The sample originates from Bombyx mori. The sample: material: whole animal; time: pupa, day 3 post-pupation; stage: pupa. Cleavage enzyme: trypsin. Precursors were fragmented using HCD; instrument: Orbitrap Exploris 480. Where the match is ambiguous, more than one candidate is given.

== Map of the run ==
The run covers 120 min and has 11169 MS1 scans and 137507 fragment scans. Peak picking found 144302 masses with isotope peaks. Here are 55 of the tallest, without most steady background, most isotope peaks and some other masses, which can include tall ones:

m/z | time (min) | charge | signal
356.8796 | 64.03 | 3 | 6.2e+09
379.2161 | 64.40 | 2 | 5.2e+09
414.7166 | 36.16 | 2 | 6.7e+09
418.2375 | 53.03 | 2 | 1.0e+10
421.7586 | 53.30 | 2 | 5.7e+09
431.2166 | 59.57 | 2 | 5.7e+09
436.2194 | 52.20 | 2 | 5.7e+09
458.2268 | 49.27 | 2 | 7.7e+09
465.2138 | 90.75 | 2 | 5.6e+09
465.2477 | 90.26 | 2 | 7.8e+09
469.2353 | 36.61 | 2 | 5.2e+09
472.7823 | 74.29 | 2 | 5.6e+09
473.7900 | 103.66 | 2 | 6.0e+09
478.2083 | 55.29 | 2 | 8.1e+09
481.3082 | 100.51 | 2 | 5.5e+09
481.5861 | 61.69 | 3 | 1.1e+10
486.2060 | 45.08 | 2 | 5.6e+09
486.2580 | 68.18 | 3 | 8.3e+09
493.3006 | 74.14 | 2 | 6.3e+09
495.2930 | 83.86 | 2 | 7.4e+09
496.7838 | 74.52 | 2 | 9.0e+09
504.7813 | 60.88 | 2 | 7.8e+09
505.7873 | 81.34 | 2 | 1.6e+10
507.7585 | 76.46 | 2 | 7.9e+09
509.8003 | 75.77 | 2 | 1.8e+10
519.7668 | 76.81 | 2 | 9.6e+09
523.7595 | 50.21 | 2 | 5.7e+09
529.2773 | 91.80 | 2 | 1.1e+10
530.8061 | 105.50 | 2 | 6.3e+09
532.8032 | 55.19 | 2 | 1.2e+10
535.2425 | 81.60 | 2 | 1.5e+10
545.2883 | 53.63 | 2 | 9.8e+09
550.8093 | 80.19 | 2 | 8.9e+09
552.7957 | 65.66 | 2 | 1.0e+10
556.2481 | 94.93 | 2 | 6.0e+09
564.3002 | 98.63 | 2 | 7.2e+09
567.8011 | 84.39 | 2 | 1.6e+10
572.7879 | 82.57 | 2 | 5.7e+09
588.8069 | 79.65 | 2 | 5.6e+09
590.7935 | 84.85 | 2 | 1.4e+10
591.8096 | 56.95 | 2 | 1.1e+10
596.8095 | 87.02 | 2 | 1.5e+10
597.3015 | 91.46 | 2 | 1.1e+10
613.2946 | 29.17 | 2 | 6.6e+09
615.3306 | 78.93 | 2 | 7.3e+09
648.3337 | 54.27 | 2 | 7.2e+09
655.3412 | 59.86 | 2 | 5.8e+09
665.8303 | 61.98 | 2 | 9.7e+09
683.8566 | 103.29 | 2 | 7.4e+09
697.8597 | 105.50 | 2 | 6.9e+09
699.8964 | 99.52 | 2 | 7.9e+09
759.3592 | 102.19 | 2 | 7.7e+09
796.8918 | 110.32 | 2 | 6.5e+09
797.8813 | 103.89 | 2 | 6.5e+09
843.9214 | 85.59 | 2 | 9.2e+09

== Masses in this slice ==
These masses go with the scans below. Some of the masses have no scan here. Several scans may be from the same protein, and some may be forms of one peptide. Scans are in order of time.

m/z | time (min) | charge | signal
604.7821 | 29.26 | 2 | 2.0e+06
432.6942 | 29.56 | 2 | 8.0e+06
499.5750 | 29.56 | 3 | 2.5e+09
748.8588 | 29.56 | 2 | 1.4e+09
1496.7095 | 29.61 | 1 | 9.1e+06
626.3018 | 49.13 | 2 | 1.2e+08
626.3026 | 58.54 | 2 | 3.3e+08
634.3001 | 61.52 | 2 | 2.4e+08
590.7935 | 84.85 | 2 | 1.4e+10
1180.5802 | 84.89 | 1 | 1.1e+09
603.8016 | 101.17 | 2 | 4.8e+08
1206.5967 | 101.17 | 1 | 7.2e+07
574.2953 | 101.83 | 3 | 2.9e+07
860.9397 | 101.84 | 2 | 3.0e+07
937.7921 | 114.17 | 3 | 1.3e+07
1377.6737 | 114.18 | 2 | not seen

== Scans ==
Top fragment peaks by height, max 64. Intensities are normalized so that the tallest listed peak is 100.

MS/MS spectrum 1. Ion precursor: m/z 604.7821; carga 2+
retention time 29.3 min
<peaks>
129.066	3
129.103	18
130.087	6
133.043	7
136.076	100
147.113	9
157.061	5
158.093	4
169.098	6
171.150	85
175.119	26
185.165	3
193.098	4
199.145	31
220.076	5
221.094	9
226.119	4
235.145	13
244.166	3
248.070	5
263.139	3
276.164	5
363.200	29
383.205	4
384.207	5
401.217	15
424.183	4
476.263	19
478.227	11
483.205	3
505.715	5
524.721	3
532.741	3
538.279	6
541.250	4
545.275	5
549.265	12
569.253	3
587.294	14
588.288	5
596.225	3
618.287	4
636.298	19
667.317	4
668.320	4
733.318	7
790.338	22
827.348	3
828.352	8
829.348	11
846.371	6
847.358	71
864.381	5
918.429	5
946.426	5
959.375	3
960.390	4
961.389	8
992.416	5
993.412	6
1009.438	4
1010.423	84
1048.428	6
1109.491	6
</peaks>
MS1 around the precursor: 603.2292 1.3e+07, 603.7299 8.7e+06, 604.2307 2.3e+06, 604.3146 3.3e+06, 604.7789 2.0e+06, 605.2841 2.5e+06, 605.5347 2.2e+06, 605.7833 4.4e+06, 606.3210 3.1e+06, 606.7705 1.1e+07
Peptide call: VVYGGN[Ammonia-loss]SADSTR - 75%
Interpreted peaks: 136.076 [immonium Y]; 158.093 [y1-NH3]; 171.150 [a2]; 175.119 [y1]; 193.098 [YG-CO internal]; 199.145 [b2]; 221.094 [YG internal]; 235.145 [VY-CO internal]; 263.139 [VY internal]; 276.164 [y2]; 363.200 [y3]; 401.217 [b4-H2O]; 424.183 [y9^2+]; 478.227 [y4]; 505.715 [y10^2+]; 549.265 [y5]; 618.287 [y6-H2O]; 636.298 [y6]; 733.318 [y7]; 790.338 [y8]; 828.352 [b9-H2O]; 829.348 [b9-NH3]; 846.371 [b9]; 847.358 [y9]; 992.416 [y10-H2O]; 993.412 [y10-H2O 13C]; 1010.423 [y10]; 1109.491 [y11]

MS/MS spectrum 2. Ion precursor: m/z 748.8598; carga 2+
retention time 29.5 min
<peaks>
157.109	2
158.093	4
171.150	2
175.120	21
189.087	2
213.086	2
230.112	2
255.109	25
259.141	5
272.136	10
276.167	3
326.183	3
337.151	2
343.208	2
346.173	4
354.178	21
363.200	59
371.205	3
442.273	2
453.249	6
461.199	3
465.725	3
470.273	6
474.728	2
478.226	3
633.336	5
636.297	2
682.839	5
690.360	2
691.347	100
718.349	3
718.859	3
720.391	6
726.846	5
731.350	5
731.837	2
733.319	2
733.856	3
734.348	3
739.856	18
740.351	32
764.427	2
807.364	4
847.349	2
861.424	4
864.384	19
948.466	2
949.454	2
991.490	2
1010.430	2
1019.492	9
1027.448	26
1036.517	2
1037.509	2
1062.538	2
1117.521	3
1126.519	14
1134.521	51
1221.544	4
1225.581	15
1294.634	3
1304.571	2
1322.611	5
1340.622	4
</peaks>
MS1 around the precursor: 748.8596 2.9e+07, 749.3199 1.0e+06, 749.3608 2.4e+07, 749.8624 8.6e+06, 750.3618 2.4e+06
Peptide call: DRVVYGGNSADSTR - 99%
Interpreted peaks: 157.109 [y1-H2O]; 158.093 [y1-NH3]; 175.120 [y1]; 189.087 [ST internal]; 255.109 [b2-NH3]; 259.141 [y2-NH3]; 272.136 [b2]; 276.167 [y2]; 343.208 [a3]; 346.173 [y3-NH3]; 354.178 [b3-NH3]; 363.200 [y3]; 371.205 [b3]; 453.249 [b4-NH3]; 461.199 [y4-NH3]; 465.725 [b9-H2O^2+]; 470.273 [b4]; 474.728 [b9^2+]; 478.226 [y4]; 633.336 [b5]; 636.297 [y6]; 682.839 [y13-NH3^2+]; 690.360 [b6]; 691.347 [y13^2+]; 733.319 [y7-NH3]; 739.856 [prec-H2O^2+]; 740.351 [prec-NH3^2+]; 807.364 [y8]; 847.349 [y9-NH3]; 861.424 [b8]; 864.384 [y9]; 948.466 [b9]; 1010.430 [y10-NH3]; 1019.492 [b10]; 1027.448 [y10]; 1126.519 [y11]; 1134.521 [b11]; 1221.544 [b12]; 1225.581 [y12]; 1322.611 [b13]

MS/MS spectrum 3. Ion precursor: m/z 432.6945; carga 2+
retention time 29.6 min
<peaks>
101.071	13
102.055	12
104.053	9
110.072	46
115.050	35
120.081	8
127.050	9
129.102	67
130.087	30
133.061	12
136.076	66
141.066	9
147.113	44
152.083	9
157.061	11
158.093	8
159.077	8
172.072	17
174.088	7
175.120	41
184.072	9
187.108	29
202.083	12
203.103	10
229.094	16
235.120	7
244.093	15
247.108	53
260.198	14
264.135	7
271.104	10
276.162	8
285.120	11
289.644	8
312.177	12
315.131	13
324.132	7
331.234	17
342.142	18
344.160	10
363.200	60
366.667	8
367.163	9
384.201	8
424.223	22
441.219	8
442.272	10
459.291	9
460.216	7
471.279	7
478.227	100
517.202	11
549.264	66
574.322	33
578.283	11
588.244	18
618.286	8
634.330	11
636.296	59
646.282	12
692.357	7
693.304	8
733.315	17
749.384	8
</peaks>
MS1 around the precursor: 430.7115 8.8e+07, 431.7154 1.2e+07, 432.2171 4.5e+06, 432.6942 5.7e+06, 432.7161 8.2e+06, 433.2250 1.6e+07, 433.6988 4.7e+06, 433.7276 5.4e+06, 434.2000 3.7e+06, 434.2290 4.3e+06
Against scan 2, this peptide measures about 632.33 Da lighter. The two peak together, so the shorter may have broken off the longer in the ion source. The peaks in common include scan 2's y1, y3, y4 and y6. Moved by the same mass: that scan's b8 to 229.094 (b3 here).
Peptide call: GGNSADSTR - 99%
Interpreted peaks: 115.050 [b2]; 158.093 [y1-NH3]; 175.120 [y1]; 229.094 [b3]; 363.200 [y3]; 366.667 [y7-H2O^2+]; 367.163 [y7-NH3^2+]; 460.216 [y4-H2O]; 478.227 [y4]; 549.264 [y5]; 618.286 [y6-H2O]; 636.296 [y6]; 733.315 [y7-NH3]

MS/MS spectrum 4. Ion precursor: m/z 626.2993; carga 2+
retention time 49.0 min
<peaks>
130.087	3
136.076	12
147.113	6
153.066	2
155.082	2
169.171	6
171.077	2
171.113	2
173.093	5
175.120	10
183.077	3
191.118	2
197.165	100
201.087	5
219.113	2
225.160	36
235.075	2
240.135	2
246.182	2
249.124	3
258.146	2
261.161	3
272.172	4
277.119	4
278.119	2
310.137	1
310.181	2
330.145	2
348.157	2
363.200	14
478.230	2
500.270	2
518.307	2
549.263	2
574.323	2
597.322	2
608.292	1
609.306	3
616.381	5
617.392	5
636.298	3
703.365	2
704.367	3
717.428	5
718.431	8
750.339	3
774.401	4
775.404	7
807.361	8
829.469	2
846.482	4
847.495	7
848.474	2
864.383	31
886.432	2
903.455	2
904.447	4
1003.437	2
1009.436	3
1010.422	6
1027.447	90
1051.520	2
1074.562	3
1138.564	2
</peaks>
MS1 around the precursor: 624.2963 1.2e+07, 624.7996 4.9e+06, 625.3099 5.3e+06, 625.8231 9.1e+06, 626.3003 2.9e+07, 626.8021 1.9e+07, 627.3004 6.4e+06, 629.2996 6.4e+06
Compared with scan 2, this peptide measures about 245.12 Da lighter. Shared peaks include that scan's y1, y3, y4, y6, y8, y9 and y10.
Peptide call: [Delta:H(2)C(2)]-VVYGGNSADSTR - 70%
Interpreted peaks: 136.076 [immonium Y]; 175.120 [y1]; 197.165 [a2]; 225.160 [b2]; 310.137 [y6-NH3^2+]; 363.200 [y3]; 478.230 [y4]; 549.263 [y5]; 636.298 [y6]; 750.339 [y7]; 807.361 [y8]; 864.383 [y9]; 1009.436 [y10-H2O]; 1010.422 [y10-NH3]; 1027.447 [y10]

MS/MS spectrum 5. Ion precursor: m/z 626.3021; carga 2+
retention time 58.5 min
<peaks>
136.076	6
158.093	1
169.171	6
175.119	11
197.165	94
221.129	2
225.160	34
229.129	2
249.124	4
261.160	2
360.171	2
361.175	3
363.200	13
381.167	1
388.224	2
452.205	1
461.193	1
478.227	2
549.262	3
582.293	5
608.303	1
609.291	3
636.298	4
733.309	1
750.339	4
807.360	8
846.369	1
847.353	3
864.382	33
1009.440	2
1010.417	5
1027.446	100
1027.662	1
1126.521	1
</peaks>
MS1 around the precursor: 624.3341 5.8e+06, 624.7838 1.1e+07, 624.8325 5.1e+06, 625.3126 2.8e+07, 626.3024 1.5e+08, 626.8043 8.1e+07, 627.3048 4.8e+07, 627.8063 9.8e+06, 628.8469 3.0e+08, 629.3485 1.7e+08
Against scan 2, this peptide measures about 245.12 Da lighter. Shared peaks include that scan's y1, y3, y4, y6, y8, y9, y10 and y11. Shifted by that mass: that scan's b4 to 225.160 (b2 here), b5 to 388.224 (b3 here).
Peptide call: [Delta:H(2)C(2)]-VVYGGNSADSTR - 80%
Interpreted peaks: 136.076 [immonium Y]; 158.093 [y1-NH3]; 175.119 [y1]; 197.165 [a2]; 225.160 [b2]; 363.200 [y3]; 388.224 [b3]; 478.227 [y4]; 549.262 [y5]; 636.298 [y6]; 733.309 [y7-NH3]; 750.339 [y7]; 807.360 [y8]; 846.369 [y9-H2O]; 847.353 [y9-NH3]; 864.382 [y9]; 1009.440 [y10-H2O]; 1010.417 [y10-NH3]; 1027.446 [y10]; 1126.521 [y11]

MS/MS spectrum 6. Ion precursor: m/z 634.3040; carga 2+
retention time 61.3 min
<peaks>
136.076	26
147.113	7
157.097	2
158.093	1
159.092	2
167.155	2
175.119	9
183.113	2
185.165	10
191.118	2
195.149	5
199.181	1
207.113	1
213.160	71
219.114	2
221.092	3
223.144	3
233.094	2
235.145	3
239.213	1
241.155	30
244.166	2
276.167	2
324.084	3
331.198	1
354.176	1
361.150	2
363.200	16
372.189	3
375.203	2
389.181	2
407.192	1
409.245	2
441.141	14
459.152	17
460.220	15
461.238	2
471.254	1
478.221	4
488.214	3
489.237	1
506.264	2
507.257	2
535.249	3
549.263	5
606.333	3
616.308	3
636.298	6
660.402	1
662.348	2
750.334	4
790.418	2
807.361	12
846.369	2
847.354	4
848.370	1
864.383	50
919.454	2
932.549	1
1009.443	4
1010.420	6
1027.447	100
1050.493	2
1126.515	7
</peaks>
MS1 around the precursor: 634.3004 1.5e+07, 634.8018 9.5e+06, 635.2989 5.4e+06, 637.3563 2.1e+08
Against scan 2, the neutral mass is about 229.11 Da lighter. Shared peaks include scan 2's y2, y3, y4, y6, y8, y9, y10 and y11. Moved by the same mass: that scan's b4 to 241.155 (b2 here), b6 to 461.238 (b4 here).
Peptide call: [Acetyl]-VVYGGNSADSTR - 80%
Interpreted peaks: 136.076 [immonium Y]; 158.093 [y1-NH3]; 175.119 [y1]; 213.160 [a2]; 221.092 [YG internal]; 223.144 [b2-H2O]; 241.155 [b2]; 276.167 [y2]; 363.200 [y3]; 460.220 [y4-H2O]; 461.238 [b4]; 478.221 [y4]; 549.263 [y5]; 636.298 [y6]; 750.334 [y7]; 807.361 [y8]; 846.369 [y9-H2O]; 847.354 [y9-NH3]; 864.383 [y9]; 1009.443 [y10-H2O]; 1010.420 [y10-NH3]; 1027.447 [y10]; 1126.515 [y11]

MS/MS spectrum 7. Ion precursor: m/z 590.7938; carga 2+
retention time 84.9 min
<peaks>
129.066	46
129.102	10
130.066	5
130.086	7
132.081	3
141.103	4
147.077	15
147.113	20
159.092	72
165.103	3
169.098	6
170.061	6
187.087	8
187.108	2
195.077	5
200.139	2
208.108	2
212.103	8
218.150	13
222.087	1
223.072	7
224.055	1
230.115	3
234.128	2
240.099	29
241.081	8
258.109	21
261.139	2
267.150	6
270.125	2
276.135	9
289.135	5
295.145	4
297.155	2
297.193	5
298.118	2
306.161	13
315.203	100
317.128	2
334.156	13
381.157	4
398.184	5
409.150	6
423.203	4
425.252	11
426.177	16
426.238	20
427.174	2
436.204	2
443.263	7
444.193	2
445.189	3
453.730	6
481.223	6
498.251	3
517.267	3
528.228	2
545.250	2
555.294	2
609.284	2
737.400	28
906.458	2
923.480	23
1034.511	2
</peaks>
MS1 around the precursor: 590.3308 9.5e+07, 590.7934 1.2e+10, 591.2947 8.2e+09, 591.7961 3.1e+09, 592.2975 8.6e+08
Peptide call: EQWFFQPAK - 99%
Interpreted peaks: 129.102 [y1-H2O]; 130.086 [y1-NH3]; 141.103 [PA-CO internal]; 147.113 [y1]; 159.092 [immonium W]; 169.098 [PA internal]; 200.139 [y2-H2O]; 218.150 [y2]; 230.115 [a2]; 240.099 [b2-H2O]; 241.081 [b2-NH3]; 258.109 [b2]; 267.150 [FF-CO internal]; 276.135 [FQ internal]; 295.145 [FF internal]; 297.155 [QPA internal]; 297.193 [y3-H2O]; 306.161 [WF-CO internal]; 315.203 [y3]; 334.156 [WF internal]; 423.203 [FFQ internal]; 425.252 [y4-H2O]; 426.177 [b3-H2O]; 426.238 [y4-NH3]; 443.263 [y4]; 444.193 [b3]; 453.730 [y7-NH3^2+]; 481.223 [WFF internal]; 609.284 [QWFF internal]; 737.400 [y6]; 906.458 [y7-NH3]; 923.480 [y7]; 1034.511 [y8-NH3]

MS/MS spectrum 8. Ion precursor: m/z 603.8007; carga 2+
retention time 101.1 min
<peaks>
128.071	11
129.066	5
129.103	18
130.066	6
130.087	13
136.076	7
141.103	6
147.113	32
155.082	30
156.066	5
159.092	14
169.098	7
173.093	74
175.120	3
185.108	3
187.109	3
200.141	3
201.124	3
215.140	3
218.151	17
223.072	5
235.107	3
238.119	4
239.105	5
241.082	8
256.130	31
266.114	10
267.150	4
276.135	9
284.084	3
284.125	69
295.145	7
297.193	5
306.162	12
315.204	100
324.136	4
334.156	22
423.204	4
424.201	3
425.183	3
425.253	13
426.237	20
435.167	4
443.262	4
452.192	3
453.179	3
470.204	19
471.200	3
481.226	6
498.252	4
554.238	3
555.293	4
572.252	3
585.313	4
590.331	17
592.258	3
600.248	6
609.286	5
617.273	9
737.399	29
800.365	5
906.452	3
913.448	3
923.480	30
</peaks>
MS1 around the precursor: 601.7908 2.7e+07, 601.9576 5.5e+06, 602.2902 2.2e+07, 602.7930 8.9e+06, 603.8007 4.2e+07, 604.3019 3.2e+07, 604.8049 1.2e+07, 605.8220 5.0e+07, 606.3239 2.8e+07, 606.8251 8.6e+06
Against scan 7, the neutral mass is about 26.01 Da heavier. Recurring here: scan 7's y1, y2, y3, y4, y6 and y7. Shifted by that mass: scan 7's b2 to 284.125, b3 to 470.204.
Peptide call: [Delta:H(2)C(2)]-EQWFFQPAK - 90%
Interpreted peaks: 128.071 [a1]; 129.103 [y1-H2O]; 130.087 [y1-NH3]; 141.103 [PA-CO internal]; 147.113 [y1]; 156.066 [b1]; 159.092 [immonium W]; 169.098 [PA internal]; 200.141 [y2-H2O]; 201.124 [y2-NH3]; 218.151 [y2]; 256.130 [a2]; 266.114 [b2-H2O]; 267.150 [FF-CO internal]; 276.135 [FQ internal]; 284.125 [b2]; 295.145 [FF internal]; 297.193 [y3-H2O]; 306.162 [WF-CO internal]; 315.204 [y3]; 334.156 [WF internal]; 423.204 [FFQ internal]; 425.253 [y4-H2O]; 426.237 [y4-NH3]; 443.262 [y4]; 452.192 [b3-H2O]; 453.179 [b3-NH3]; 470.204 [b3]; 481.226 [WFF internal]; 590.331 [y5]; 600.248 [b4-NH3]; 609.286 [QWFF internal]; 617.273 [b4]; 737.399 [y6]; 906.452 [y7-NH3]; 923.480 [y7]

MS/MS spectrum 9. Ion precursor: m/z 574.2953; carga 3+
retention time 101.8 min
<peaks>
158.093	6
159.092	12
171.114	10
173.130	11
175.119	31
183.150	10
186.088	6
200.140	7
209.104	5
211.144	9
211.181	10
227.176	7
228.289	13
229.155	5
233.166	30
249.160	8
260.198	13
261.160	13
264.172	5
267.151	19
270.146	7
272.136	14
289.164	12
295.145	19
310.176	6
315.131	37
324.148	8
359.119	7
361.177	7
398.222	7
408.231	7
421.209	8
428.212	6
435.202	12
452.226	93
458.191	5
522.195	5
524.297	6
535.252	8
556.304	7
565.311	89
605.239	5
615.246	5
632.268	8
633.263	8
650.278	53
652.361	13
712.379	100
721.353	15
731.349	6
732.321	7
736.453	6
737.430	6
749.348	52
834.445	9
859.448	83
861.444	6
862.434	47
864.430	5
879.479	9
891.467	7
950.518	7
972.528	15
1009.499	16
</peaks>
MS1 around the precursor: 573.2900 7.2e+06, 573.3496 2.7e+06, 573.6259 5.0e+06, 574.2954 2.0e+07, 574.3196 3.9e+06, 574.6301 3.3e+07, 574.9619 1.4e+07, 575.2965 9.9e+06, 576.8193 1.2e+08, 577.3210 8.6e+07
Peptide call: KYENDVLFFIYNR - 99%
Interpreted peaks: 158.093 [y1-NH3]; 175.119 [y1]; 233.166 [LF-CO internal]; 261.160 [LF internal]; 264.172 [a2]; 267.151 [FF-CO internal]; 272.136 [y2-NH3]; 289.164 [y2]; 295.145 [FF internal]; 359.119 [END internal]; 408.231 [LFF internal]; 421.209 [b3]; 435.202 [y3-NH3]; 452.226 [y3]; 458.191 [ENDV internal]; 535.252 [b4]; 565.311 [y4]; 632.268 [b5-H2O]; 650.278 [b5]; 712.379 [y5]; 721.353 [a6]; 732.321 [b6-NH3]; 749.348 [b6]; 859.448 [y6]; 862.434 [b7]; 972.528 [y7]; 1009.499 [b8]

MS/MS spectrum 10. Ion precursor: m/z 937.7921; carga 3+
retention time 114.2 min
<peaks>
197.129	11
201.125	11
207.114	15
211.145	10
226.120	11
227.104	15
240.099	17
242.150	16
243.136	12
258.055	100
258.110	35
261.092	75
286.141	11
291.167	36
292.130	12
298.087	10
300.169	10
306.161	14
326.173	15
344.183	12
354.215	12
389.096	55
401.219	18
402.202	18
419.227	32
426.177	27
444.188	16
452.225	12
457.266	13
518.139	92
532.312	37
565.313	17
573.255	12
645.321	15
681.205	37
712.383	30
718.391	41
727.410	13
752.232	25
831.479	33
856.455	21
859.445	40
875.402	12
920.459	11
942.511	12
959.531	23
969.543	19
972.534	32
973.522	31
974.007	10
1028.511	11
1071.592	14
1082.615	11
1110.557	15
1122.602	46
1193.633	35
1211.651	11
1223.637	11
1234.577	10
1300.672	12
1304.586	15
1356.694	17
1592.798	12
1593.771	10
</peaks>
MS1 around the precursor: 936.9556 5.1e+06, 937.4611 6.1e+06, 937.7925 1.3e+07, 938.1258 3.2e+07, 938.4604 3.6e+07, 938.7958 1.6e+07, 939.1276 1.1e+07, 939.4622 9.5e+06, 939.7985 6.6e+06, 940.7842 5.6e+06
Compared with scan 9, this peptide measures about 1090.49 Da heavier. Shared peaks include that scan's y3, y4, y5, y6 and y7.
Peptide call: EQWFFQPAK[Carbamidomethyl]YENDVLFFIYNR - 65%
Interpreted peaks: 240.099 [b2-H2O]; 258.110 [b2]; 426.177 [b3-H2O]; 444.188 [b3]; 452.225 [y3]; 565.313 [y4]; 573.255 [b4-H2O]; 712.383 [y5]; 859.445 [y6]; 972.534 [y7]; 1028.511 [y16-H2O^2+]; 1071.592 [y8]; 1300.672 [y10]; 1592.798 [y12]

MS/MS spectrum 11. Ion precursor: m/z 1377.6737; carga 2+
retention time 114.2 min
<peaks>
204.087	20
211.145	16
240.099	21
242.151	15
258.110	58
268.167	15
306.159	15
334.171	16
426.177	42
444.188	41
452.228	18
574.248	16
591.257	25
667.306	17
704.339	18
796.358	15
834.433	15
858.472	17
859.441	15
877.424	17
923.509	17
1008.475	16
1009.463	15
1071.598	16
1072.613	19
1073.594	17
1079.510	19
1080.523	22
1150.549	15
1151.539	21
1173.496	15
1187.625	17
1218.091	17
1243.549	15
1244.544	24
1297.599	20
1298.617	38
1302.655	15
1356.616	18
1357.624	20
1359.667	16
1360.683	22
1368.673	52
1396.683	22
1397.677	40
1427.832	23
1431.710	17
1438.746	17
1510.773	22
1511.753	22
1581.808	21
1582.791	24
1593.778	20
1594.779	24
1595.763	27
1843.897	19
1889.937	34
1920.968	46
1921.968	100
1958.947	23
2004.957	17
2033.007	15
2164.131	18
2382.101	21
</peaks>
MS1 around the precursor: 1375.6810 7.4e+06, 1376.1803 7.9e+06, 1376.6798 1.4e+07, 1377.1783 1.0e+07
Peptide call: EQWFFQPAKYENDVLFFIYNR - 90%
Interpreted peaks: 240.099 [b2-H2O]; 258.110 [b2]; 426.177 [b3-H2O]; 444.188 [b3]; 452.228 [y3]; 591.257 [b4]; 859.441 [y6]; 1071.598 [y8]; 1368.673 [prec-H2O^2+]

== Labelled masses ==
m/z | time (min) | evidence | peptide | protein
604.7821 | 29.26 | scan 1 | VVYGGN[Ammonia-loss]SADSTR (uncertain) | Low molecular mass lipoprotein PBMHP-12 (P09335), if the peptide is right
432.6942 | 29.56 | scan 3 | GGNSADSTR | Low molecular mass lipoprotein PBMHP-12 (P09335)
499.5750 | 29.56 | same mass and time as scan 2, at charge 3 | DRVVYGGNSADSTR | Low molecular mass lipoprotein PBMHP-12 (P09335)
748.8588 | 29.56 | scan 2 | DRVVYGGNSADSTR | Low molecular mass lipoprotein PBMHP-12 (P09335)
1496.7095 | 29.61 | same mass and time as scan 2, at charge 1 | DRVVYGGNSADSTR | Low molecular mass lipoprotein PBMHP-12 (P09335)
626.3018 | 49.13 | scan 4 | [Delta:H(2)C(2)]-VVYGGNSADSTR (uncertain) | Low molecular mass lipoprotein PBMHP-12 (P09335), if the peptide is right
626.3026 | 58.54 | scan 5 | [Delta:H(2)C(2)]-VVYGGNSADSTR (uncertain) | Low molecular mass lipoprotein PBMHP-12 (P09335), if the peptide is right
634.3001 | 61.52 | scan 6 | [Acetyl]-VVYGGNSADSTR (uncertain) | Low molecular mass lipoprotein PBMHP-12 (P09335), if the peptide is right
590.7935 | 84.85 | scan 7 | EQWFFQPAK | Low molecular mass lipoprotein PBMHP-12 (P09335)
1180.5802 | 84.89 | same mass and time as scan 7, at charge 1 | EQWFFQPAK | Low molecular mass lipoprotein PBMHP-12 (P09335)
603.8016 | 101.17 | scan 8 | [Delta:H(2)C(2)]-EQWFFQPAK | Low molecular mass lipoprotein PBMHP-12 (P09335)
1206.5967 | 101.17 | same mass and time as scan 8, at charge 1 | [Delta:H(2)C(2)]-EQWFFQPAK | Low molecular mass lipoprotein PBMHP-12 (P09335)
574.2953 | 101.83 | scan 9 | KYENDVLFFIYNR | Low molecular mass lipoprotein PBMHP-12 (P09335) (or a close relative)
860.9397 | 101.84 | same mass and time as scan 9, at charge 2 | KYENDVLFFIYNR | Low molecular mass lipoprotein PBMHP-12 (P09335) (or a close relative)
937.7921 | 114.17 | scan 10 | EQWFFQPAK[Carbamidomethyl]YENDVLFFIYNR (uncertain) | Low molecular mass lipoprotein PBMHP-12 (P09335), if the peptide is right
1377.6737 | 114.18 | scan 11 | EQWFFQPAKYENDVLFFIYNR | Low molecular mass lipoprotein PBMHP-12 (P09335)

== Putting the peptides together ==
- Scans 2, 3, 7, 8, 9 and 11: 5 peptides of Low molecular mass lipoprotein PBMHP-12 (P09335). These scans cover residues 189-223 of its 264 residues. 1 of the peptides could also come from a close relative. Scans 1, 4, 5, 6 and 10 may belong here too.